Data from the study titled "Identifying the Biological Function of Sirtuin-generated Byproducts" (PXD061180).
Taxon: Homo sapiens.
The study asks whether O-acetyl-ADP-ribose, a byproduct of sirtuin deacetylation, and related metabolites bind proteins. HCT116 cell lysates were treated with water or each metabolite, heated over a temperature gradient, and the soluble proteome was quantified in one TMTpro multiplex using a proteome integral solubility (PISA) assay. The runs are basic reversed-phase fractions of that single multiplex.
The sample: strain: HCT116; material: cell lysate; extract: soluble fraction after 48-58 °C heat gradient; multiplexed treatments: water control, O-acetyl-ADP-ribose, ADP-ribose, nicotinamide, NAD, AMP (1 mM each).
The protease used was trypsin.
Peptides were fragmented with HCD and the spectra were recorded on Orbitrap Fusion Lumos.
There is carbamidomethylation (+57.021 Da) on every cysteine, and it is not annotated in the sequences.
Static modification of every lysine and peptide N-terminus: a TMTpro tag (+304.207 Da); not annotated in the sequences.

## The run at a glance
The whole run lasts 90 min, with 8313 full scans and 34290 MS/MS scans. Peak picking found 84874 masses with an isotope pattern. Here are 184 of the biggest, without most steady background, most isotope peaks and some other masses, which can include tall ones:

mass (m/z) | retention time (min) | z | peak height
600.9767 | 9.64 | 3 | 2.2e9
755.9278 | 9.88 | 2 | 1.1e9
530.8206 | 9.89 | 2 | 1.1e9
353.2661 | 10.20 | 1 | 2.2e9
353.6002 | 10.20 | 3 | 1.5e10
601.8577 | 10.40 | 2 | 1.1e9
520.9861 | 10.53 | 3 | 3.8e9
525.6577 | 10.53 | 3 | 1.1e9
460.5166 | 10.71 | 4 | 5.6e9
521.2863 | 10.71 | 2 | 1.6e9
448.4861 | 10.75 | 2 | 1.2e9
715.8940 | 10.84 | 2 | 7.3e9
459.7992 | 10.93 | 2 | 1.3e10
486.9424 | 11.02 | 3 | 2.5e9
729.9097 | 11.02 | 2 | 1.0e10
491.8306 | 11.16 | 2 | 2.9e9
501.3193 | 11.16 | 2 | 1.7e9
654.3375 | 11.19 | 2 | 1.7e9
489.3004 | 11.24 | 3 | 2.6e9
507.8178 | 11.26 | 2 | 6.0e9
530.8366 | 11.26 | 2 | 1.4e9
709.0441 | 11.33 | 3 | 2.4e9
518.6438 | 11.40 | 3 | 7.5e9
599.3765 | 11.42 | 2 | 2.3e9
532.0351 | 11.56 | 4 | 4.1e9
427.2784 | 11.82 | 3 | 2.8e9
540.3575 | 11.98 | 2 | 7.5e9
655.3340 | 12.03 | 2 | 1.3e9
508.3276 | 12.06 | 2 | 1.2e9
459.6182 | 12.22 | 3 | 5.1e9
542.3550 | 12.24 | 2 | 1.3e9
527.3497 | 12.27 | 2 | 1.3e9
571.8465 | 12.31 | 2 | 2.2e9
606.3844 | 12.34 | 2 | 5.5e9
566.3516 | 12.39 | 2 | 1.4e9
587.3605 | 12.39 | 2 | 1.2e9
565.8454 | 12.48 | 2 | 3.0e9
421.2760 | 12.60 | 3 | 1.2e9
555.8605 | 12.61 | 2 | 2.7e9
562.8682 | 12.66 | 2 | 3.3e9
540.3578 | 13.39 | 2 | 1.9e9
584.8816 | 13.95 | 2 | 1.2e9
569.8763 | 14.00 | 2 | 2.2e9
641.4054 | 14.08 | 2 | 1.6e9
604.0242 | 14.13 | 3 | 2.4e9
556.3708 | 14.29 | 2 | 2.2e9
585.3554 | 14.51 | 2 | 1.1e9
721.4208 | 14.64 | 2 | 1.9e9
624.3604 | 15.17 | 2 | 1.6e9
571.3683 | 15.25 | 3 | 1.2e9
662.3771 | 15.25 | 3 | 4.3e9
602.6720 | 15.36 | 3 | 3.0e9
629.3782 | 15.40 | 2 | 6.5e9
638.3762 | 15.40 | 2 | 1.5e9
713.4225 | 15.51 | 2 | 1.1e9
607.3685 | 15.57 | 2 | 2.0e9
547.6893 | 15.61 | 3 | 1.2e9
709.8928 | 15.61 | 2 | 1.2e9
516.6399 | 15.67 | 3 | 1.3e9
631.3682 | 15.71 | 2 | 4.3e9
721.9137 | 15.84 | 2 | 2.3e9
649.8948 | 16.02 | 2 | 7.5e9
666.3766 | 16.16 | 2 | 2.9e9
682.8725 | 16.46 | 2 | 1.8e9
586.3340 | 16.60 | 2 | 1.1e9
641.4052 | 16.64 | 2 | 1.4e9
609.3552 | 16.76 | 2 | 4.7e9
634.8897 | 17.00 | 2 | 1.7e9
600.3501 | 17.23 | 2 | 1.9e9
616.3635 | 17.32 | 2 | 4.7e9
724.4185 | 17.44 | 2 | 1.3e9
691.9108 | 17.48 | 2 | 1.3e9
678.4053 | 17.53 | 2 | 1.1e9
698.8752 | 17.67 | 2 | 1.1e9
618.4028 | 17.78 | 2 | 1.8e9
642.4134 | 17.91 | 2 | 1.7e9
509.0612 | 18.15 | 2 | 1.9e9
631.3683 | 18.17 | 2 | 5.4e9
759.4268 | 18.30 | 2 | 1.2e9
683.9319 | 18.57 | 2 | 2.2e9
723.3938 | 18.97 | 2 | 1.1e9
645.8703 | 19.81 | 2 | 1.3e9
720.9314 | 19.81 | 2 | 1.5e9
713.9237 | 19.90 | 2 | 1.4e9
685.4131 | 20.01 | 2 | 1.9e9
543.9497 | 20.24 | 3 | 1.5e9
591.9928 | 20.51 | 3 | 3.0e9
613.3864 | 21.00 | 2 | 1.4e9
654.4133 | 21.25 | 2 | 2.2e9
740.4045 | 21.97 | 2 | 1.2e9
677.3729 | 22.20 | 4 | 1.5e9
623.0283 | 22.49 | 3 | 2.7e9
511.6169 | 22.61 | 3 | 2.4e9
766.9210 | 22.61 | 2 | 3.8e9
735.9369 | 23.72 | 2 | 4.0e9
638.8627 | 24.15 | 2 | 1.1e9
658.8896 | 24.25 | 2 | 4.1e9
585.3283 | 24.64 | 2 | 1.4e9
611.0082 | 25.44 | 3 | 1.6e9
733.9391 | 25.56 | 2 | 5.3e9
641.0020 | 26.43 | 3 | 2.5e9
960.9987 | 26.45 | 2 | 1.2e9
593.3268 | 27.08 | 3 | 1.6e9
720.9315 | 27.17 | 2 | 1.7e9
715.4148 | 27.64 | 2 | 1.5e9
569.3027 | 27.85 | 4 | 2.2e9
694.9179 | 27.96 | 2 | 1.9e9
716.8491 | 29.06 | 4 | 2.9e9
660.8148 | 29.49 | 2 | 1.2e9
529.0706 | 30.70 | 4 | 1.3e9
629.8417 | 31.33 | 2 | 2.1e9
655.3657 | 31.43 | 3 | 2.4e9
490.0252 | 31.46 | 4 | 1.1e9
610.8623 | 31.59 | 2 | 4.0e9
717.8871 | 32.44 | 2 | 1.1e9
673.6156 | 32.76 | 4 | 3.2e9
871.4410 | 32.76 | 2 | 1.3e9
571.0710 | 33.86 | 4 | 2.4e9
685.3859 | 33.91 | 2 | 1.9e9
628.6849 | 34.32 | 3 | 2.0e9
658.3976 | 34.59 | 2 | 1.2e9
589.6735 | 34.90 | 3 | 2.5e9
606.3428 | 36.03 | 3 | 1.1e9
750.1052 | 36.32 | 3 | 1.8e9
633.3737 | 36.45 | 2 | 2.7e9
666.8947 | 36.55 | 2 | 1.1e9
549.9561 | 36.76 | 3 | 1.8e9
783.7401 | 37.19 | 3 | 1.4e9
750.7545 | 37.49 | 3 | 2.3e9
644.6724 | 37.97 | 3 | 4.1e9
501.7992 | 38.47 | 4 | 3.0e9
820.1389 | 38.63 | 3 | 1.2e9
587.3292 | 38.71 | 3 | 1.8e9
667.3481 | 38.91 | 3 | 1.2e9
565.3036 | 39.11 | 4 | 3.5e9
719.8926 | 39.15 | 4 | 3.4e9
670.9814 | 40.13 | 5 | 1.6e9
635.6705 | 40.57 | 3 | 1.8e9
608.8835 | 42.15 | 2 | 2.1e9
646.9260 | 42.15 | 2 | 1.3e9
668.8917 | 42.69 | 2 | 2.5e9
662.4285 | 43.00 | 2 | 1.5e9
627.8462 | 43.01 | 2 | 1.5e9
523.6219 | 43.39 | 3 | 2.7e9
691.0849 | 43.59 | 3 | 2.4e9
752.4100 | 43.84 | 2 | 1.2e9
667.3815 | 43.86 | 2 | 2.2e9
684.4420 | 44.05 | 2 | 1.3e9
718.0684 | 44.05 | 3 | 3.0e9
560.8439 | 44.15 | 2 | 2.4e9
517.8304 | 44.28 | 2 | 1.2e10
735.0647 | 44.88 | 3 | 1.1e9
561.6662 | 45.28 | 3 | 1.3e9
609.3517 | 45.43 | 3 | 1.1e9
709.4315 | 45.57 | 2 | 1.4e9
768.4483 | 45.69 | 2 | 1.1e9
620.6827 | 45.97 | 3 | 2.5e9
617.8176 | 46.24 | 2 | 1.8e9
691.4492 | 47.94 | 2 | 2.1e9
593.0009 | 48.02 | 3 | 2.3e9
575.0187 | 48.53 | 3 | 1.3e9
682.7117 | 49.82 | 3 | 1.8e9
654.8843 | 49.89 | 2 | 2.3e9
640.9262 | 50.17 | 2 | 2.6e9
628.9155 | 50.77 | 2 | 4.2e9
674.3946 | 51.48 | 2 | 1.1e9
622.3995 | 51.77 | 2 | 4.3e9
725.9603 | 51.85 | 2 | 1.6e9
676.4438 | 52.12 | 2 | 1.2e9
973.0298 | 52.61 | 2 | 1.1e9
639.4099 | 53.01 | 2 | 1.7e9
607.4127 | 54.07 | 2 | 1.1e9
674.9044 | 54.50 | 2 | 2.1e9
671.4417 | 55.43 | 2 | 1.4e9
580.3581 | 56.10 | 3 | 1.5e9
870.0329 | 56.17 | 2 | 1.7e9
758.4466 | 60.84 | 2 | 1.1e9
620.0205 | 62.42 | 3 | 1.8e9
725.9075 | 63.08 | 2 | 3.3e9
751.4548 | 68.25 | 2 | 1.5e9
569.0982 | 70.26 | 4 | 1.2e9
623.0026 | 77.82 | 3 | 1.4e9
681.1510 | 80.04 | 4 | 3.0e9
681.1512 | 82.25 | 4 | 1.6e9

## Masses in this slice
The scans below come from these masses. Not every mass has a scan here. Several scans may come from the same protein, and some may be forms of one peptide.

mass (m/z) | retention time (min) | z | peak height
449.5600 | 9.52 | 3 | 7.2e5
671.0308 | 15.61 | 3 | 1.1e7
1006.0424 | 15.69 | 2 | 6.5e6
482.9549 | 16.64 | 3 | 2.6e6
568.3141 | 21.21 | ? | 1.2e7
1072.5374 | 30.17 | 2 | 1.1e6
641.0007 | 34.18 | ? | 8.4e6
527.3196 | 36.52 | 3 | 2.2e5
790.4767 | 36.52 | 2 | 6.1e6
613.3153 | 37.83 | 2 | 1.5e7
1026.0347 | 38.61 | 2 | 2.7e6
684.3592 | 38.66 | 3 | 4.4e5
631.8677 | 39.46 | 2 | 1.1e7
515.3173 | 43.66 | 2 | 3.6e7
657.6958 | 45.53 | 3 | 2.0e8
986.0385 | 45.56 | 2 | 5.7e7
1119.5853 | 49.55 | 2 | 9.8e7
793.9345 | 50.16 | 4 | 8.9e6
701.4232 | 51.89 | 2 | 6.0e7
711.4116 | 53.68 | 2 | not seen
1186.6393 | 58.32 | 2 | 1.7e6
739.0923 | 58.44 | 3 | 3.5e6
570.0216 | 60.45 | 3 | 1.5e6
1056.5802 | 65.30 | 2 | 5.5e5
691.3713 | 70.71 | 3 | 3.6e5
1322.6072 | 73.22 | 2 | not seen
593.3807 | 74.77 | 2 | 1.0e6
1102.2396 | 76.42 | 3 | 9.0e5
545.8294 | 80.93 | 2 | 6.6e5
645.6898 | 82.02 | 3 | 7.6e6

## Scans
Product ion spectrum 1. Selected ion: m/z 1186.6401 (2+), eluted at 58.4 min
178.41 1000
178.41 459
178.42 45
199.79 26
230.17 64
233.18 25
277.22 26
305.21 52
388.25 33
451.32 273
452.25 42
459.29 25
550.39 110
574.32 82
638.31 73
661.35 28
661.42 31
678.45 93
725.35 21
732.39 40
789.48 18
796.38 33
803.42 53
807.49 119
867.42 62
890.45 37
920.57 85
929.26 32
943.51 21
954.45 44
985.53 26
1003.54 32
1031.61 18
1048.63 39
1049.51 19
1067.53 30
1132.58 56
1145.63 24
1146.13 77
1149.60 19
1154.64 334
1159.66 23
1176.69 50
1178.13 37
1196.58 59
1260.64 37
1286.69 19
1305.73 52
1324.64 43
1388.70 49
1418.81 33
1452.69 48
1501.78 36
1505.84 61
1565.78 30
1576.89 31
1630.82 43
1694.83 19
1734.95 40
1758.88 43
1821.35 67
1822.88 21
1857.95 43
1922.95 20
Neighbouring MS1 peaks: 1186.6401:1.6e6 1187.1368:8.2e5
Call: M(ox)ADSAASLEQQLEQVK (secure)
From: Golgin subfamily A member 3 (GOLGA3, Q08378)
Peaks accounted for:
whole tag	305.21
y1+	451.32
b1+	452.25
b2-CH4SO+	459.29
y2+	550.39
b3-CH4SO+	574.32
b3+	638.31
b4-CH4SO+	661.35
y3-NH3+	661.42
y3+	678.45
b4+	725.35
b5-CH4SO+	732.39
y4-H2O+	789.48
b5+	796.38
b6-CH4SO+	803.42
y4+	807.49
b6+	867.42
b7-CH4SO+	890.45
y5+	920.57
b7+	954.45
b8-CH4SO+	1003.54
y6-NH3+	1031.61
y6+	1048.63
b8+	1067.53
b9-CH4SO+	1132.58
precursor-CH4SO++	1154.64
y7-NH3+	1159.66
y7+	1176.69
precursor-NH3++	1178.13
b9+	1196.58
b10-CH4SO+	1260.64
y8+	1305.73
b10+	1324.64
b11-CH4SO+	1388.70
y9+	1418.81
b11+	1452.69
b12-CH4SO+	1501.78
y10+	1505.84
b12+	1565.78
y11+	1576.89
b13-CH4SO+	1630.82
b13+	1694.83
y13+	1734.95
b14-CH4SO+	1758.88
b14+	1822.88
b15-CH4SO+	1857.95

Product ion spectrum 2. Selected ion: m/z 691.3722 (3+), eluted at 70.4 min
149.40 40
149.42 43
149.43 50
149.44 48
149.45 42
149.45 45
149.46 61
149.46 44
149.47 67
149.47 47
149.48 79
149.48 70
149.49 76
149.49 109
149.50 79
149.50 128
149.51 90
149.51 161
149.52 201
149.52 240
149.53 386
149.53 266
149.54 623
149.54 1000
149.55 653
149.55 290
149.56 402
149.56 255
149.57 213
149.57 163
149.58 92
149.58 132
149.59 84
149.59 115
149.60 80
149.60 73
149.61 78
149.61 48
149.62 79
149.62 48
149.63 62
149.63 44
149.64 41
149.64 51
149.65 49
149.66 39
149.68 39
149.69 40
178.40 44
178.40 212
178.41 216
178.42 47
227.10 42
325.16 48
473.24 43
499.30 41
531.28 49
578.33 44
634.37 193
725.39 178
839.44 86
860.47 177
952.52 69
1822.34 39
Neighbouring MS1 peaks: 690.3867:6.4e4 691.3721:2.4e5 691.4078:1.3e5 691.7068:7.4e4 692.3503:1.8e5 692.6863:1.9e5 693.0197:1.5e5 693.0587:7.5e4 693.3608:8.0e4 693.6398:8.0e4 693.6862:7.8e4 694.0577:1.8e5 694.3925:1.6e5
Call: TLDPELM(ox)LNPENLPR (favoured)
From: Golgin subfamily A member 3 (GOLGA3, Q08378), if the peptide is right
Peaks accounted for:
y4+	499.30
b3+	634.37
y6+	725.39
y7+	839.44
b5+	860.47
y8+	952.52

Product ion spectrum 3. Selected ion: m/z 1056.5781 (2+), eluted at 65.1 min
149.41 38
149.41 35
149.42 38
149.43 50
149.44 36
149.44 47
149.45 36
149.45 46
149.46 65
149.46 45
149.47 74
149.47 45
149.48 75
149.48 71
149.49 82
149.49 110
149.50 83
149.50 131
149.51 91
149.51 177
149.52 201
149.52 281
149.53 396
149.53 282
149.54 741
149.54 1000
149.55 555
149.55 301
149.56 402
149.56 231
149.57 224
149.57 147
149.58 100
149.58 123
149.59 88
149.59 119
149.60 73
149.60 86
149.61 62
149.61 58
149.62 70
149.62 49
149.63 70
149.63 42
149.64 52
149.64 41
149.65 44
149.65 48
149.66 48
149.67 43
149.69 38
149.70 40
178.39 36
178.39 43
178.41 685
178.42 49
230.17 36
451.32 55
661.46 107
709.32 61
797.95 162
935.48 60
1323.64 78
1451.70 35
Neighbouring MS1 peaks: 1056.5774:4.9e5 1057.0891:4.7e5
Call: unknown

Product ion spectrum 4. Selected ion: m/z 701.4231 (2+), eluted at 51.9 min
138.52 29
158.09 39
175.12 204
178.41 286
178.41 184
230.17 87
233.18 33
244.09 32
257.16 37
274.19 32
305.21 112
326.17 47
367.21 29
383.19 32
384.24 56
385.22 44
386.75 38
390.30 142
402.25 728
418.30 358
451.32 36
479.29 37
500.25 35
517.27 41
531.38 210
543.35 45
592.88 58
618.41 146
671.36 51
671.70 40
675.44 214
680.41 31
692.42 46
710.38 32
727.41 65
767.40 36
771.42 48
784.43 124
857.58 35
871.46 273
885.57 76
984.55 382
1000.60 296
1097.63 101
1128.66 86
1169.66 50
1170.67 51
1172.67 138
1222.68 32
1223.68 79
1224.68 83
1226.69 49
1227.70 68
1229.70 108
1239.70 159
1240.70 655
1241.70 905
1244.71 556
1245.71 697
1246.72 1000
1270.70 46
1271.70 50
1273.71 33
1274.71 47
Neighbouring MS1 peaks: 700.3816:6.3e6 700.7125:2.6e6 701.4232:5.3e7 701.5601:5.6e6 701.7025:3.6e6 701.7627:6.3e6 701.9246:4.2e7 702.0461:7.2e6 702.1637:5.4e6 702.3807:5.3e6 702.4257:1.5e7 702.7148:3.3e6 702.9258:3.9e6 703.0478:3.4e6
Call: LLSGPLDQVR (secure)
From: Tyrosine-protein phosphatase non-receptor type 23 (PTPN23, Q9H3S7)
Peaks accounted for:
y1-NH3+	158.09
y1+	175.12
y2-NH3+	257.16
y2+	274.19
whole tag	305.21
internal PLD	326.17
internal GPLD	383.19
y3-H2O+	384.24
y3-NH3+	385.22
a1+	390.30
y3+	402.25
b1+	418.30
y4-NH3+	500.25
y4+	517.27
b2+	531.38
b3+	618.41
b4+	675.44
precursor-H2O++	692.42
y6-NH3+	710.38
y6+	727.41
y7-NH3+	767.40
y7+	784.43
a6+	857.58
y8+	871.46
b6+	885.57
y9+	984.55
b7+	1000.60
b8+	1128.66

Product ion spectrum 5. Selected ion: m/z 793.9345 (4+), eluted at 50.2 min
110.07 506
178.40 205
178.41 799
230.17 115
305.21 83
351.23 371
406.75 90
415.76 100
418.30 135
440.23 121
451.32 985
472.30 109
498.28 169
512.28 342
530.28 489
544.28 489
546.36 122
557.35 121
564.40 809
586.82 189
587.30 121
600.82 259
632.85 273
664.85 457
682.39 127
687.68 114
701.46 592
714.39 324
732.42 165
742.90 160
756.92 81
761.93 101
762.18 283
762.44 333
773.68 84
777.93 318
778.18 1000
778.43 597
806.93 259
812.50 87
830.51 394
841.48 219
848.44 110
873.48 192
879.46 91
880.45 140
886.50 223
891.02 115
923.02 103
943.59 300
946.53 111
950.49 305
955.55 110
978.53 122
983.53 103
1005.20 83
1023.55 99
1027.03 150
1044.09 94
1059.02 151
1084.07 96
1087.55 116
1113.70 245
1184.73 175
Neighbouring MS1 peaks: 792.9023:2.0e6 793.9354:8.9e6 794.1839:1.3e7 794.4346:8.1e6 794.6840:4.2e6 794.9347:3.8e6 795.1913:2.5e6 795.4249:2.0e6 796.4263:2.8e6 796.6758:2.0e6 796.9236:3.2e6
Call: LQGEM(ox)AHIQVGQM(ox)TQAGLLEHLK (secure)
From: Golgin subfamily A member 3 (GOLGA3, Q08378)
Peaks accounted for:
imm H	110.07
whole tag	305.21
y3++	351.23
y4-H2O++	406.75
y4++	415.76
b1+	418.30
y1+	451.32
y5++	472.30
b7++	544.28
b2+	546.36
y7++	557.35
y2+	564.40
b8++	600.82
b9++	664.85
y3+	701.46
b10++	714.39
b4+	732.42
b11++	742.90
precursor-CH4SO++++	777.93
precursor-CH4SO++++ isotope	778.18
precursor-CH4SO++++ 2nd isotope	778.43
b12++	806.93
y4-H2O+	812.50
y4+	830.51
y13-CH4SO++	841.48
y13++	873.48
b5+	879.46
b13++	880.45
b6-CH4SO+	886.50
y14-CH4SO++	891.02
y14++	923.02
y5+	943.59
b6+	950.49
y15-NH3++	978.53
b7-CH4SO+	1023.55
b17++	1059.02
b7+	1087.55
y7+	1113.70
y8+	1184.73

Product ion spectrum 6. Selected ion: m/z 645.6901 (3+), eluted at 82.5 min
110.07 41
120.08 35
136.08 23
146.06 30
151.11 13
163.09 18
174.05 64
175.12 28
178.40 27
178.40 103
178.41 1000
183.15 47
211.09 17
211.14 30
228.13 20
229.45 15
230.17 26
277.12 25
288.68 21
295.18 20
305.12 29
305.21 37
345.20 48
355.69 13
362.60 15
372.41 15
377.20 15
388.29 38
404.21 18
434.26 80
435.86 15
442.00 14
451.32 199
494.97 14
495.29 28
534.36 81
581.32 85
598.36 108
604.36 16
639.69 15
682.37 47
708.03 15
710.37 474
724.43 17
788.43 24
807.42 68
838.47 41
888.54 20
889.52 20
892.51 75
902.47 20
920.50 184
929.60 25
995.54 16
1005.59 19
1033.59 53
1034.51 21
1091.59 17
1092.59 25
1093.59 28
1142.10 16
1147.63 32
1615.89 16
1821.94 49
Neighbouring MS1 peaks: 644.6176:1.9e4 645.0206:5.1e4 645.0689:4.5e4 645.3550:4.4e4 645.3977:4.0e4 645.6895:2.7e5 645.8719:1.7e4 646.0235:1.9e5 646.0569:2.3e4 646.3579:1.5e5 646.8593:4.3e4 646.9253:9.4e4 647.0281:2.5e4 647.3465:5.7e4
Call: none found

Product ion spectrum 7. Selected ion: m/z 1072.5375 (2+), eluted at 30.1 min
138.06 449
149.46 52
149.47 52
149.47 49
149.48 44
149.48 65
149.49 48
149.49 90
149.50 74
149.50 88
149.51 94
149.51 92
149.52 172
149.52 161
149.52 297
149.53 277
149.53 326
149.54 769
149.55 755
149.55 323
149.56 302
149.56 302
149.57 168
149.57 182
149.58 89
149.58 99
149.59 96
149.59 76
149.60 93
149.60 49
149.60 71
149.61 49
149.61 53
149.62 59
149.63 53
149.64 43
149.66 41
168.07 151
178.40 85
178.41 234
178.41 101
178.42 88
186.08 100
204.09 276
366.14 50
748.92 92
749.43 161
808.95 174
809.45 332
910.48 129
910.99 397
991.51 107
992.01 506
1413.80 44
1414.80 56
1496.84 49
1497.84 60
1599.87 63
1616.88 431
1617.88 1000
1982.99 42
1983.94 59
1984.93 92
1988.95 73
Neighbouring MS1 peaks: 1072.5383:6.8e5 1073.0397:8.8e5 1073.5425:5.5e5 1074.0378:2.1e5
Call: none found

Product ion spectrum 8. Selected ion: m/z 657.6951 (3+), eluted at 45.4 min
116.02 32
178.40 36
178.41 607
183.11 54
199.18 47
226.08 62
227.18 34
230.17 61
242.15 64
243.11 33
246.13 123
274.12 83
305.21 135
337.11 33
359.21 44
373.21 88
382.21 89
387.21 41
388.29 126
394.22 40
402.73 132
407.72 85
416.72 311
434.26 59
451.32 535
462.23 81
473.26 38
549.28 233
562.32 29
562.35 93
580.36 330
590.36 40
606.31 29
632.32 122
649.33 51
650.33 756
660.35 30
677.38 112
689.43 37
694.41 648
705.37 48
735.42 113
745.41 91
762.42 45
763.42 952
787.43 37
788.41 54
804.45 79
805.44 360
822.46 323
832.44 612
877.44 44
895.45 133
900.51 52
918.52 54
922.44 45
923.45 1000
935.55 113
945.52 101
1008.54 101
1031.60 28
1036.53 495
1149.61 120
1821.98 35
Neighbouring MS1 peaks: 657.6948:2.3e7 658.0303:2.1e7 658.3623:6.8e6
Call: EDTICLLQNEK (secure)
From: Golgin subfamily A member 3 (GOLGA3, Q08378)
Peaks accounted for:
internal LL-CO	199.18
internal LL	227.18
internal LQ	242.15
internal QN	243.11
internal IC-CO	246.13
internal IC	274.12
whole tag	305.21
internal ICL	387.21
y4-H2O++	402.73
b1+	434.26
y1+	451.32
b2+	549.28
y2-H2O+	562.35
y2+	580.36
b3-H2O+	632.32
b3+	650.33
y3-NH3+	677.38
y3+	694.41
a4+	735.42
b4-H2O+	745.41
b4+	763.42
y4-H2O+	804.45
y4-NH3+	805.44
y4+	822.46
a5+	895.45
y5-NH3+	918.52
b5+	923.45
y5+	935.55
a6+	1008.54
y6-NH3+	1031.60
b6+	1036.53
b7+	1149.61

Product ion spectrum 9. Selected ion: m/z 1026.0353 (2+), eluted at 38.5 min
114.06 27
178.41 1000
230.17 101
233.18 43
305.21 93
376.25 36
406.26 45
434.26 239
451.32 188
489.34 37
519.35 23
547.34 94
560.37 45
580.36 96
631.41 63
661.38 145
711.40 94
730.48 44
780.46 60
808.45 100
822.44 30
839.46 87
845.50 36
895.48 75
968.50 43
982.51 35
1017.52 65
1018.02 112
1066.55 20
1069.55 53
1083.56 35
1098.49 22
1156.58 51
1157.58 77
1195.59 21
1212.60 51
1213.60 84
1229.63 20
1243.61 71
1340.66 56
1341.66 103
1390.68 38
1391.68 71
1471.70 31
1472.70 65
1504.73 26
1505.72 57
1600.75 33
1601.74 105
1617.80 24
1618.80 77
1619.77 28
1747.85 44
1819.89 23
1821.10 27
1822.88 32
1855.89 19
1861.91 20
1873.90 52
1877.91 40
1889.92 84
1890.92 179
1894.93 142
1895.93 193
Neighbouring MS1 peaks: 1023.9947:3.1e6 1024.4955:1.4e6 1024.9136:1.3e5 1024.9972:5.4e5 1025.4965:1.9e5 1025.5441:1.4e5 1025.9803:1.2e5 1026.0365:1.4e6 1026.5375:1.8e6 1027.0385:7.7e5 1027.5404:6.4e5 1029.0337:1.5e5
Call: ELNFSSTEQMEK (secure)
From: Retinal rod rhodopsin-sensitive cGMP 3',5'-cyclic phosphodiesterase subunit delta (PDE6D, O43924)
Peaks accounted for:
whole tag	305.21
a1+	406.26
b1+	434.26
y1+	451.32
a2+	519.35
b2+	547.34
y2+	580.36
b3+	661.38
y3+	711.40
a4+	780.46
b4+	808.45
y4-NH3+	822.44
y4+	839.46
b5+	895.48
y5+	968.50
b6+	982.51
precursor-NH3++	1017.52
precursor-NH3++ isotope	1018.02
y6+	1069.55
b7+	1083.56
y7+	1156.58
b8+	1212.60
y8+	1243.61
b9+	1340.66
y9+	1390.68
b10+	1471.70
y10+	1504.73
b11+	1600.75
y11+	1617.80

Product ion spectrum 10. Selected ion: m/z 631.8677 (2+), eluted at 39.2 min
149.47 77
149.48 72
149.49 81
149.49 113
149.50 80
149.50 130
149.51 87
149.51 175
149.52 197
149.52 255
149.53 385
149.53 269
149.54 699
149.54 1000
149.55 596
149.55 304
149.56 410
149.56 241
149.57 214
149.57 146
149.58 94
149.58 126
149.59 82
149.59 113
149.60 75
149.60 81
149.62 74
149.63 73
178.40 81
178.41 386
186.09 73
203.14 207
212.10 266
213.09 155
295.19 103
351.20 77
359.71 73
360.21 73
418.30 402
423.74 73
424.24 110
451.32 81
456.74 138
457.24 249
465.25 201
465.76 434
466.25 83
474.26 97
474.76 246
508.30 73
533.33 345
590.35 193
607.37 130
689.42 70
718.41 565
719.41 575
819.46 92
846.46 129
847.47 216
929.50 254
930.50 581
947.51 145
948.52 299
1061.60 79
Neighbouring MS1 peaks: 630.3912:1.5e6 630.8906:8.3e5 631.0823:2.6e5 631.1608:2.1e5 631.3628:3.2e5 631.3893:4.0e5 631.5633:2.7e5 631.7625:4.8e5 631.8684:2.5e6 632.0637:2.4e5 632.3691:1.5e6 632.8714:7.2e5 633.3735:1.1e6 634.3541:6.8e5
Call: IDGQQTIIA (secure)
From: F-actin-capping protein subunit alpha-1 (CAPZA1, P52907) (or a close relative)
Peaks accounted for:
y2+	203.14
b1+	418.30
b2+	533.33
b3+	590.35
b4+	718.41
b5+	846.46
b6-H2O+	929.50
b6+	947.51

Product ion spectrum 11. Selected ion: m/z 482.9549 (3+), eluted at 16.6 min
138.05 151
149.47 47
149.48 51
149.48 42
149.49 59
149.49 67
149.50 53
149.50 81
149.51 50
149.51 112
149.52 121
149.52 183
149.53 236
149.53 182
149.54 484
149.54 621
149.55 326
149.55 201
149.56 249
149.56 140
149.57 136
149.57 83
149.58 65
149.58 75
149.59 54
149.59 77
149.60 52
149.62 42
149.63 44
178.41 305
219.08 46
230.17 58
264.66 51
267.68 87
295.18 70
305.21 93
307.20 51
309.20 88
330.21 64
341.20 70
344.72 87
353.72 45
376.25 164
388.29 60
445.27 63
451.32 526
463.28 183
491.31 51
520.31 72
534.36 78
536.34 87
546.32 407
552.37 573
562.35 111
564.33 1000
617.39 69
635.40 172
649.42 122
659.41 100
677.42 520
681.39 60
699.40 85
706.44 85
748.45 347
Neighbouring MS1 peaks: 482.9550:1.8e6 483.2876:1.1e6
Call: ASTLAM(ox)TK (secure)
From: Golgin subfamily A member 3 (GOLGA3, Q08378)
Peaks accounted for:
internal AM(ox)	219.08
y2-H2O++	267.68
whole tag	305.21
y3-H2O++	341.20
b1+	376.25
b2-H2O+	445.27
y1+	451.32
b2+	463.28
y2-H2O+	534.36
a3+	536.34
b3-H2O+	546.32
y2+	552.37
b3+	564.33
y3-CH4SO+	635.40
a4+	649.42
b4-H2O+	659.41
b4+	677.42
y3-H2O+	681.39
y3+	699.40
y4-CH4SO+	706.44
b5+	748.45

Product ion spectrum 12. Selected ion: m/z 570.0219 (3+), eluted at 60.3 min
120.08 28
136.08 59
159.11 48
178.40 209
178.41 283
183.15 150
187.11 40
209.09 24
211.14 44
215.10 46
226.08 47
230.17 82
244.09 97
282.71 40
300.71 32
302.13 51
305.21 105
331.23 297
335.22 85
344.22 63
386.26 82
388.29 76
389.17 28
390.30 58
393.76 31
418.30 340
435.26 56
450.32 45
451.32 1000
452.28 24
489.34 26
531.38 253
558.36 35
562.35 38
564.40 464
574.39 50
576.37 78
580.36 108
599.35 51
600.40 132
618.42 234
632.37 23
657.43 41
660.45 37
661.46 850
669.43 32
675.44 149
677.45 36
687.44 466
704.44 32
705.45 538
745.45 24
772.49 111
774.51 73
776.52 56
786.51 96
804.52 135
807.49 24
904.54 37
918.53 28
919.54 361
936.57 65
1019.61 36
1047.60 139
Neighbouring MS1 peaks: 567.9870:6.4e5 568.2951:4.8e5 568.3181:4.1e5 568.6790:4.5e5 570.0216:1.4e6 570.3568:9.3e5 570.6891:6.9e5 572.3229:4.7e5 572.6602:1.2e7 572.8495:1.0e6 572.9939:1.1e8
Call: LLSSVDQPLK (secure)
From: F-actin-capping protein subunit beta (CAPZB, P47756)
Peaks accounted for:
internal SV-CO	159.11
internal PL-CO	183.15
internal SV	187.11
internal PL	211.14
internal VD	215.10
internal DQ	244.09
y2++	282.71
internal SVD	302.13
whole tag	305.21
y3++	331.23
internal SSVD	389.17
a1+	390.30
b1+	418.30
y1+	451.32
b2+	531.38
y2+	564.40
b3-H2O+	600.40
b3+	618.42
y3+	661.46
a4+	677.45
b4-H2O+	687.44
b4+	705.45
y4-NH3+	772.49
a5+	776.52
b5-H2O+	786.51
b5+	804.52
y5+	904.54
b6+	919.54
a7+	1019.61
b7+	1047.60

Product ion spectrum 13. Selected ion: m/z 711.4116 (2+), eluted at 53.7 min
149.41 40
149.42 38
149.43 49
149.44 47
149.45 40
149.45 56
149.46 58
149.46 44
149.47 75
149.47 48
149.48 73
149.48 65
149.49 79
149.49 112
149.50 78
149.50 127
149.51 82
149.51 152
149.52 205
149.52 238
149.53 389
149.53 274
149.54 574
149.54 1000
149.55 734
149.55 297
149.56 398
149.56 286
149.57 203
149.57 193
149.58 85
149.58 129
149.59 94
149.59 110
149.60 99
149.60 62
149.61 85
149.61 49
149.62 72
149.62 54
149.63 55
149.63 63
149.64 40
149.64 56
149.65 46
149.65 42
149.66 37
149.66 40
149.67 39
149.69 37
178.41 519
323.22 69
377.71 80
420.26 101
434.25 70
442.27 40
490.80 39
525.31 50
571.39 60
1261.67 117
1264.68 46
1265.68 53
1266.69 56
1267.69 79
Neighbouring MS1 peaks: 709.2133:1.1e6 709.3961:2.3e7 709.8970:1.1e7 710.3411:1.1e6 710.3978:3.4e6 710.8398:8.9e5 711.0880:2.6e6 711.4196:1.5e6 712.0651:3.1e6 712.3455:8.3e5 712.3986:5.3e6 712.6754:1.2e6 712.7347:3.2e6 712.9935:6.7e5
Call: no confident match

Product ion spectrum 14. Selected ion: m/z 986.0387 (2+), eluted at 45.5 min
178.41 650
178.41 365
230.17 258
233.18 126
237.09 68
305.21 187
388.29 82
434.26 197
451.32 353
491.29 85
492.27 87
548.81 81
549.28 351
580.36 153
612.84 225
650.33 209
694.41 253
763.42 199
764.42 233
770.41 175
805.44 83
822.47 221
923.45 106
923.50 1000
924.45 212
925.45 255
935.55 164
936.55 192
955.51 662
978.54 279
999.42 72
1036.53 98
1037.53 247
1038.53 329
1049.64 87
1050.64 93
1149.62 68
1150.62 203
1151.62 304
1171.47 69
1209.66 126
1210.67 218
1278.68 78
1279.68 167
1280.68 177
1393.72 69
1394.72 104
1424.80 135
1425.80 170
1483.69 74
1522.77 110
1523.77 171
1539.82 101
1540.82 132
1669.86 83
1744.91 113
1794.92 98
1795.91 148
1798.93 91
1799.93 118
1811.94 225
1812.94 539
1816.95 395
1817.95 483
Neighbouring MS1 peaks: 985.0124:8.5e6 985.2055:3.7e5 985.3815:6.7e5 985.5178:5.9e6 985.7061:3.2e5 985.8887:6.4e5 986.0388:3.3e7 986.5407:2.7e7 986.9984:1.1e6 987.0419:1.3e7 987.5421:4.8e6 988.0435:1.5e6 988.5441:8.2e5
The same neutral mass as scan 8, at another charge and at about the same time. Shared peaks include scan 8's b5+, b6+, b7+, y1+, y2+, y3+, y4+ and y5+.
Call: EDTICLLQNEK (secure)
From: Golgin subfamily A member 3 (GOLGA3, Q08378)
Peaks accounted for:
whole tag	305.21
b1+	434.26
y1+	451.32
b2+	549.28
y2+	580.36
b3+	650.33
y3+	694.41
b4+	763.42
y4-NH3+	805.44
y4+	822.47
b5+	923.45
y5+	935.55
y5+ isotope	936.55
b6+	1036.53
b7+	1149.62

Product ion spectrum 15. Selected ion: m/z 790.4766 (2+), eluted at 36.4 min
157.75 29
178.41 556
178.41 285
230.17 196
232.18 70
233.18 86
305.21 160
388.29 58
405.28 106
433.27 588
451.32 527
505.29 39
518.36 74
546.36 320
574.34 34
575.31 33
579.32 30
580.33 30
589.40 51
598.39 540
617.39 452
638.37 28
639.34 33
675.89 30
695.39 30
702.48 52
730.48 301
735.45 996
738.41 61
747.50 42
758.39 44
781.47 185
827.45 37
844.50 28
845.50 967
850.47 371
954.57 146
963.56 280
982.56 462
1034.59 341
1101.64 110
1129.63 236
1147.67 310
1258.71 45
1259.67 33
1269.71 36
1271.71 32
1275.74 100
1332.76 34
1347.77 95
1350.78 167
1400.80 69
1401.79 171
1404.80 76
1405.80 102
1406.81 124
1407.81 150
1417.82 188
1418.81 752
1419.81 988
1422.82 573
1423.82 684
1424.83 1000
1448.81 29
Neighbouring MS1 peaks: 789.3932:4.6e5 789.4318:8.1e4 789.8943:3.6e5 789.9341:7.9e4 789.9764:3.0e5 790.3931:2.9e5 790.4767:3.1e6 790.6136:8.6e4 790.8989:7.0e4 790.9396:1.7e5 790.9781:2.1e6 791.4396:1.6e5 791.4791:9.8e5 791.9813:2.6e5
Call: QLALDHFK (secure)
From: Atlastin-3 (ATL3, Q6DD88)
Peaks accounted for:
whole tag	305.21
a1+	405.28
b1+	433.27
y1+	451.32
a2+	518.36
b2+	546.36
y7++	574.34
a3+	589.40
y2+	598.39
b3+	617.39
a4+	702.48
b4+	730.48
y3+	735.45
precursor-H2O++	781.47
b5+	845.50
y4+	850.47
a6+	954.57
y5+	963.56
b6+	982.56
y6+	1034.59
a7+	1101.64
b7+	1129.63
y7+	1147.67

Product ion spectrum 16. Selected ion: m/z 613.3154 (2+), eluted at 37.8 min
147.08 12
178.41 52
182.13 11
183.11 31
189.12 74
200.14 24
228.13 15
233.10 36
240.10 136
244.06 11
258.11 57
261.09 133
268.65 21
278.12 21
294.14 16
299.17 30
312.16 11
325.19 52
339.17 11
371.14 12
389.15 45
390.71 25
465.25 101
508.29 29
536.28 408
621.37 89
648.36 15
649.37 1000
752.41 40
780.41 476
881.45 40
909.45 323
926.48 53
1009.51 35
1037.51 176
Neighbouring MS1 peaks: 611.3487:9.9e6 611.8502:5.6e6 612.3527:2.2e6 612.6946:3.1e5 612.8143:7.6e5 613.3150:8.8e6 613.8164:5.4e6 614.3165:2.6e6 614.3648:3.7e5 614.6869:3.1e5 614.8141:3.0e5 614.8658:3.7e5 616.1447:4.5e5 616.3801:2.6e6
Call: CALMEQVA (secure)
From: Hsp90 co-chaperone Cdc37 (CDC37, Q16543)
Peaks accounted for:
y2+	189.12
internal QV-CO	200.14
internal QV	228.13
internal ME-CO	233.10
internal EQ-H2O	240.10
internal EQ	258.11
internal ME	261.09
y3-H2O+	299.17
internal MEQ-H2O	371.14
internal MEQ	389.15
b1+	465.25
a2+	508.29
b2+	536.28
a3+	621.37
b3+	649.37
a4+	752.41
b4+	780.41
a5+	881.45
b5+	909.45
a6+	1009.51
b6+	1037.51

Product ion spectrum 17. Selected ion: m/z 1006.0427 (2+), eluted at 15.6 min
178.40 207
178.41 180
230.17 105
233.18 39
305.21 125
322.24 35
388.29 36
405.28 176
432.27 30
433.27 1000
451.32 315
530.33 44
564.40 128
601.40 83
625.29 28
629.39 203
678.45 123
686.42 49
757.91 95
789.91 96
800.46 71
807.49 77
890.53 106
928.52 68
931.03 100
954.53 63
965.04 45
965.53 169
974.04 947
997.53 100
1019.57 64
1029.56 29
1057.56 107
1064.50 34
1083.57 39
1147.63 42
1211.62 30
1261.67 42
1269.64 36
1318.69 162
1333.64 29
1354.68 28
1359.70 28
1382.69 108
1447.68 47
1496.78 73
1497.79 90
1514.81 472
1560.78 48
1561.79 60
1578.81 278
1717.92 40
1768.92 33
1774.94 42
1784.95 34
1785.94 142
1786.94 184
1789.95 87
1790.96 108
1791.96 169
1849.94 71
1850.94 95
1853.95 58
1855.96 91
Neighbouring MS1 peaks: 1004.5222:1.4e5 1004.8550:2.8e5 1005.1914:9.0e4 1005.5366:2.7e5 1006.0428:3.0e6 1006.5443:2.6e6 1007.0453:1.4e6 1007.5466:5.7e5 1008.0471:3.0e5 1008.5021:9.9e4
Call: QPVGNQEM(ox)ENLK (secure)
From: Golgin subfamily A member 3 (GOLGA3, Q08378)
Peaks accounted for:
whole tag	305.21
a1+	405.28
b1+	433.27
y1+	451.32
b2+	530.33
y2+	564.40
a3+	601.40
internal PVGNQE	625.29
b3+	629.39
y3+	678.45
b4+	686.42
y11-CH4SO++	757.91
y11++	789.91
b5+	800.46
y4+	807.49
y5-CH4SO+	890.53
b6+	928.52
y5+	954.53
precursor-CH4SO++	974.04
precursor-NH3++	997.53
y6-CH4SO+	1019.57
a7+	1029.56
b7+	1057.56
y6+	1083.57
y7-CH4SO+	1147.63
y7+	1211.62
y8-CH4SO+	1261.67
b9-CH4SO+	1269.64
y9-CH4SO+	1318.69
b9+	1333.64
y9+	1382.69
b10+	1447.68
y11-CH4SO+	1514.81
b11+	1560.78
y11-NH3+	1561.79
y11+	1578.81

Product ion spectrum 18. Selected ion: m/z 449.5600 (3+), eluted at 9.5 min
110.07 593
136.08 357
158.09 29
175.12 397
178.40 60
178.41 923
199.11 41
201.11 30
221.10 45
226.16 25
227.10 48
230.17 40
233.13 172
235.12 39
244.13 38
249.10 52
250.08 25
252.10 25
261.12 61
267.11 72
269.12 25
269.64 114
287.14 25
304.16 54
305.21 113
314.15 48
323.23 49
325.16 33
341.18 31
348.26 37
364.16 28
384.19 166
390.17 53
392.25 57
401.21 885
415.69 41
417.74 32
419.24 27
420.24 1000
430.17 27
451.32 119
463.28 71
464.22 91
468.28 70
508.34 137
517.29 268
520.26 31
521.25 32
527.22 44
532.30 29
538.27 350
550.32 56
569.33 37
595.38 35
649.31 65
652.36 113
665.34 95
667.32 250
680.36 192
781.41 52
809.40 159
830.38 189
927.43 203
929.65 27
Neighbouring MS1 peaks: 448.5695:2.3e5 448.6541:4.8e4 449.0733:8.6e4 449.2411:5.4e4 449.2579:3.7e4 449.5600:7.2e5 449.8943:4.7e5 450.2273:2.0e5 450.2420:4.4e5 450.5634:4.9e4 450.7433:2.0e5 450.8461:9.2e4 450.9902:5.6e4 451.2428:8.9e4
Call: DPYEHPER (secure)
From: Tyrosine-protein phosphatase non-receptor type 23 (PTPN23, Q9H3S7)
Peaks accounted for:
imm H	110.07
imm Y	136.08
y1-NH3+	158.09
y1+	175.12
internal PE-CO	199.11
y3++	201.11
internal PE	227.10
internal HP	235.12
internal EH-H2O	249.10
y4-NH3++	261.12
internal EH	267.11
y4++	269.64
y2-NH3+	287.14
y2+	304.16
whole tag	305.21
y5-H2O++	325.16
internal EHP	364.16
y3-NH3+	384.19
internal PYE	390.17
a1+	392.25
y3+	401.21
y6++	415.69
b1+	420.24
internal YEH	430.17
y7++	464.22
b2+	517.29
y4-H2O+	520.26
y4-NH3+	521.25
internal PYEH	527.22
y4+	538.27
y5-H2O+	649.31
a3+	652.36
y5+	667.32
b3+	680.36
a4+	781.41
b4+	809.40
y6+	830.38
y7+	927.43

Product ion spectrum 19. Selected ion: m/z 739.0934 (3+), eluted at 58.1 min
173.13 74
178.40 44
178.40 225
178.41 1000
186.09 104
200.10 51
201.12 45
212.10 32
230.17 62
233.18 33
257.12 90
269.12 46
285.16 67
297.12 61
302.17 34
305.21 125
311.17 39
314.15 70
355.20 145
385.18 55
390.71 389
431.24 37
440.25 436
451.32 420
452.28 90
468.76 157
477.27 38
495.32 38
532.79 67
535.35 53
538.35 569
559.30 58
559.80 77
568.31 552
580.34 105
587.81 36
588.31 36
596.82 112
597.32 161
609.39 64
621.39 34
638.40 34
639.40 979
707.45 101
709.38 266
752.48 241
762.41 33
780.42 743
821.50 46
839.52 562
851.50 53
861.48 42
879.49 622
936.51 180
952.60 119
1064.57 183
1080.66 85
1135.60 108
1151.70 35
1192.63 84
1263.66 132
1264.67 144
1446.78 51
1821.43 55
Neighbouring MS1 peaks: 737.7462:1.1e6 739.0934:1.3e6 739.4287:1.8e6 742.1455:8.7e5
Call: FQEAVGQAGAISITSK (secure)
From: Tyrosine-protein phosphatase non-receptor type 23 (PTPN23, Q9H3S7)
Peaks accounted for:
internal IS-CO	173.13
internal GQ	186.09
internal QA	200.10
internal IS	201.12
internal GQA	257.12
internal VGQ	285.16
internal SIT	302.17
whole tag	305.21
internal GQAG	314.15
y1+	451.32
b1+	452.28
y2+	538.35
b2+	580.34
y3-H2O+	621.39
y3+	639.40
b3+	709.38
y4+	752.48
b4-H2O+	762.41
b4+	780.42
y5-H2O+	821.50
y5+	839.52
a5+	851.50
b5-H2O+	861.48
b5+	879.49
b6+	936.51
y6+	952.60
b7+	1064.57
y8+	1080.66
b8+	1135.60
y9+	1151.70
b9+	1192.63
b10+	1263.66
b10+ isotope	1264.67

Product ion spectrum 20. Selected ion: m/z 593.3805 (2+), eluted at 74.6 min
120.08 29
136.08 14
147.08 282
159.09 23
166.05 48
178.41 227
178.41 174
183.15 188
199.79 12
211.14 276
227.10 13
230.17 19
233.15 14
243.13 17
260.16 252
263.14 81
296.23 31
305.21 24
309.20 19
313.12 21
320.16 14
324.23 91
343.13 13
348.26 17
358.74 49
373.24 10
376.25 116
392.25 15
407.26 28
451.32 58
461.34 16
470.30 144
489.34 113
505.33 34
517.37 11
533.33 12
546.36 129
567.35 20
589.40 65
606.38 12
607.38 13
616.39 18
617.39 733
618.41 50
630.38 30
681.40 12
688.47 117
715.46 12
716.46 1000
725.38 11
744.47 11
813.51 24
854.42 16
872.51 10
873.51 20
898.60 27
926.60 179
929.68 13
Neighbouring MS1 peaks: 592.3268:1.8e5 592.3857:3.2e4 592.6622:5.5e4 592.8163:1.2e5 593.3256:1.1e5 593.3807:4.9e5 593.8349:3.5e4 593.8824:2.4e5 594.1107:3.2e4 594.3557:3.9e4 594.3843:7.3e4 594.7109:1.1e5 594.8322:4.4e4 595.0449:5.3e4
Call: AIGAVPLIQ (secure)
From: Cathepsin D (CTSD, P07339)
Peaks accounted for:
y1+	147.08
internal PL-CO	183.15
internal PL	211.14
y2-NH3+	243.13
y2+	260.16
whole tag	305.21
internal PLI	324.23
a1+	348.26
y3+	373.24
b1+	376.25
a2+	461.34
y4+	470.30
b2+	489.34
b3+	546.36
a4+	589.40
b4+	617.39
a5+	688.47
b5+	716.46
b6+	813.51
a7+	898.60
b7+	926.60

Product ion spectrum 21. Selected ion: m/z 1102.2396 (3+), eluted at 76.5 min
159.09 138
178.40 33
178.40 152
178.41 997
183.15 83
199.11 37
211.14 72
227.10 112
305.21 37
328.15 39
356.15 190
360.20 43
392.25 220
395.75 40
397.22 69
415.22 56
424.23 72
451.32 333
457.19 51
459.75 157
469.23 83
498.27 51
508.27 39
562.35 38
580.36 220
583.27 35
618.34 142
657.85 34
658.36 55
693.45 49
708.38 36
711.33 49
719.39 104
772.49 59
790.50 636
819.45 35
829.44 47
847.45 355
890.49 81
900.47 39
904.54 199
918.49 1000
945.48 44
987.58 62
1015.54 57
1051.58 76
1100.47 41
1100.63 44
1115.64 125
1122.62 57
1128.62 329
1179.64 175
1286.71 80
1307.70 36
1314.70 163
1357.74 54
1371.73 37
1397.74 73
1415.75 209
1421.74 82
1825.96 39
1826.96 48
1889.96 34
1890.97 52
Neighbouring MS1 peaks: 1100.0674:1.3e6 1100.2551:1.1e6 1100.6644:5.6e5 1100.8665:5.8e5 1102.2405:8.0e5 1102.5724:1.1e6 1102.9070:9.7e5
Call: SPETQAPLWTPEEINQGAM(ox)NPLEK (secure)
From: Nestin (NES, P48681)
Peaks accounted for:
imm W	159.09
internal PL-CO	183.15
internal TP	199.11
internal PL	211.14
internal PE	227.10
whole tag	305.21
internal PET	328.15
internal PEE	356.15
b1+	392.25
y4++	395.75
internal PLW	397.22
y1+	451.32
internal TPEE	457.19
internal PEEI	469.23
internal PLWT	498.27
y2-H2O+	562.35
y2+	580.36
internal PEEIN	583.27
b3+	618.34
y3+	693.45
internal PEEINQ	711.33
b4+	719.39
y4-H2O+	772.49
y4+	790.50
a5+	819.45
b5-H2O+	829.44
b5+	847.45
a6+	890.49
b6-H2O+	900.47
y5+	904.54
b6+	918.49
y14++	945.48
y6-CH4SO+	987.58
b7+	1015.54
y6+	1051.58
a8+	1100.63
y8-CH4SO+	1115.64
y7+	1122.62
b8+	1128.62
y8+	1179.64
a9+	1286.71
y9+	1307.70
b9+	1314.70
y10-CH4SO+	1357.74
b10-H2O+	1397.74
b10+	1415.75
y10+	1421.74
y14-CH4SO+	1825.96
y14-CH4SO+ isotope	1826.96
y14+	1889.96
y14+ isotope	1890.97

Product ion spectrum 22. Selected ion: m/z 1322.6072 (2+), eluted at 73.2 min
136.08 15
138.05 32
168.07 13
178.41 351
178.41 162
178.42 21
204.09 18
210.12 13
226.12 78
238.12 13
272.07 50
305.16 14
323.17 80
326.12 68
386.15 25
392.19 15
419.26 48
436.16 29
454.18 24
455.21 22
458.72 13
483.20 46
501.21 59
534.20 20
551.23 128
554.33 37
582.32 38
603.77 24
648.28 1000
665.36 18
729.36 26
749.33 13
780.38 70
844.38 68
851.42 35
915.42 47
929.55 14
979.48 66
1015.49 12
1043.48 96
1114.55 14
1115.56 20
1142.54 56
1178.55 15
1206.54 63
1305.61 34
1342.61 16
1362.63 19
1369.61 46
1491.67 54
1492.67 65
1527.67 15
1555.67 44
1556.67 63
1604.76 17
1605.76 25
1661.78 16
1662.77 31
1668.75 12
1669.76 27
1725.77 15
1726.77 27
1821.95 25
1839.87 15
Call: NYM(ox)DAQYYGEIGIGTPPQCF (secure)
From: Cathepsin D (CTSD, P07339)
Peaks accounted for:
imm Y	136.08
internal PQ	226.12
internal PPQ	323.17
y2+	326.12
internal PQC	386.15
b1+	419.26
y3-H2O+	436.16
y3+	454.18
internal PPQC	483.20
y4-NH3+	534.20
y4+	551.23
a2+	554.33
b2+	582.32
y5+	648.28
b3-CH4SO+	665.36
b3+	729.36
y6+	749.33
b4-CH4SO+	780.38
b4+	844.38
b5-CH4SO+	851.42
b5+	915.42
b6-CH4SO+	979.48
a6+	1015.49
b6+	1043.48
b7-CH4SO+	1142.54
a7+	1178.55
b7+	1206.54
b8-CH4SO+	1305.61
b9-CH4SO+	1362.63
b8+	1369.61
b10-CH4SO+	1491.67
b10-CH4SO+ isotope	1492.67
a10+	1527.67
b10+	1555.67
b10+ isotope	1556.67
b11-CH4SO+	1604.76
b11-CH4SO+ isotope	1605.76
b12-CH4SO+	1661.78
b12-CH4SO+ isotope	1662.77
b11+	1668.75
b12+	1725.77
b12+ isotope	1726.77

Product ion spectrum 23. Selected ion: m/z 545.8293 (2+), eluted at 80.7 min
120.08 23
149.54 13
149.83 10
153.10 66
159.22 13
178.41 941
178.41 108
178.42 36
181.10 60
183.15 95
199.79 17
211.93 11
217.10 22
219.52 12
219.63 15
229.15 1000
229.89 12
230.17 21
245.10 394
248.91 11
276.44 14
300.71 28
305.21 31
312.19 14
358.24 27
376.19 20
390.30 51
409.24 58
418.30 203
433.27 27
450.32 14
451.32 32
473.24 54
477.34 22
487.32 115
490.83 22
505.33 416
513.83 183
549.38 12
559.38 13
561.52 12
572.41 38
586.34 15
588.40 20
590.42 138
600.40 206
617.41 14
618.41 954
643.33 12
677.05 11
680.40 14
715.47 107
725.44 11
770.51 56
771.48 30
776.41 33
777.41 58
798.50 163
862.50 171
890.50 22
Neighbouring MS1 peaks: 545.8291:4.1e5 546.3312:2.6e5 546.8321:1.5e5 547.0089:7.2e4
Call: LSLPM(ox)PI (secure)
From: ER lumen protein-retaining receptor 3 (KDELR3, O43731)
Peaks accounted for:
internal PM(ox)-CO	217.10
y2+	229.15
internal PM(ox)	245.10
whole tag	305.21
y3-CH4SO+	312.19
y3+	376.19
a1+	390.30
y4-CH4SO+	409.24
b1+	418.30
y4+	473.24
a2+	477.34
b2-H2O+	487.32
b2+	505.33
precursor-CH4SO++	513.83
a3+	590.42
b3-H2O+	600.40
b3+	618.41
b4+	715.47
b5-CH4SO+	798.50
b5+	862.50

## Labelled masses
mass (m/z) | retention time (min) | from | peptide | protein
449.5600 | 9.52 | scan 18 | DPYEHPER | PTPN23
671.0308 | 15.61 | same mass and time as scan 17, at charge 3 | QPVGNQEM(ox)ENLK | GOLGA3
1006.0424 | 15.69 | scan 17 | QPVGNQEM(ox)ENLK | GOLGA3
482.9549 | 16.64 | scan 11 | ASTLAM(ox)TK | GOLGA3
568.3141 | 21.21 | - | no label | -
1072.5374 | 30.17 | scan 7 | no label | -
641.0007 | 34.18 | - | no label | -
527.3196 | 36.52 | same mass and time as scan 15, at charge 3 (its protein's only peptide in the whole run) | QLALDHFK | ATL3 (rests on one peptide)
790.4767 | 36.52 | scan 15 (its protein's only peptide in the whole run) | QLALDHFK | ATL3 (rests on one peptide)
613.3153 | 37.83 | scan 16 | CALMEQVA | CDC37
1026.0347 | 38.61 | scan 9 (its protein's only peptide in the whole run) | ELNFSSTEQMEK | PDE6D (rests on one peptide)
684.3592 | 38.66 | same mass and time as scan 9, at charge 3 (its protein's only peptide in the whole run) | ELNFSSTEQMEK | PDE6D (rests on one peptide)
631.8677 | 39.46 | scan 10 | IDGQQTIIA | CAPZA1 (or a close relative)
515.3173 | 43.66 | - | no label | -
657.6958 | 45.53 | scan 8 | EDTICLLQNEK | GOLGA3
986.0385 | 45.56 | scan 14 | EDTICLLQNEK | GOLGA3
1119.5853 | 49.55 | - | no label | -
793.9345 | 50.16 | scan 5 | LQGEM(ox)AHIQVGQM(ox)TQAGLLEHLK | GOLGA3
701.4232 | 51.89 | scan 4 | LLSGPLDQVR | PTPN23
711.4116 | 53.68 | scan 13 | no label | -
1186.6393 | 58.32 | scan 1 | M(ox)ADSAASLEQQLEQVK | GOLGA3
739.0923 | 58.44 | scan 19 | FQEAVGQAGAISITSK | PTPN23
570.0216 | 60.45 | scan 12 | LLSSVDQPLK | CAPZB
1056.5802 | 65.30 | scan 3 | no label | -
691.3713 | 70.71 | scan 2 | TLDPELM(ox)LNPENLPR (uncertain) | GOLGA3, if the peptide is right
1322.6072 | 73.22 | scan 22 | NYM(ox)DAQYYGEIGIGTPPQCF | CTSD
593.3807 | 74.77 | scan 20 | AIGAVPLIQ | CTSD
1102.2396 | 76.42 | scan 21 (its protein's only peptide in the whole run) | SPETQAPLWTPEEINQGAM(ox)NPLEK | NES (rests on one peptide)
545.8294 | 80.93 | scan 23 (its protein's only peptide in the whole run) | LSLPM(ox)PI | KDELR3 (rests on one peptide)
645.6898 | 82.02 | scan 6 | no label | -

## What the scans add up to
- Scans 1, 5, 8, 11, 14 and 17: 5 peptides of Golgin subfamily A member 3 (GOLGA3, Q08378). These scans cover residues 201-208, 592-614, 687-702, 765-775 and 1279-1290 of its 1498 residues. Scan 2 may belong here too.
- Scans 4, 18 and 19: 3 peptides of Tyrosine-protein phosphatase non-receptor type 23 (PTPN23, Q9H3S7). These scans cover residues 473-488, 528-537 and 1163-1170 of its 1636 residues.
- Scans 20 and 22: 2 peptides of Cathepsin D (CTSD, P07339). These scans cover residues 73-92 and 314-322 of its 412 residues.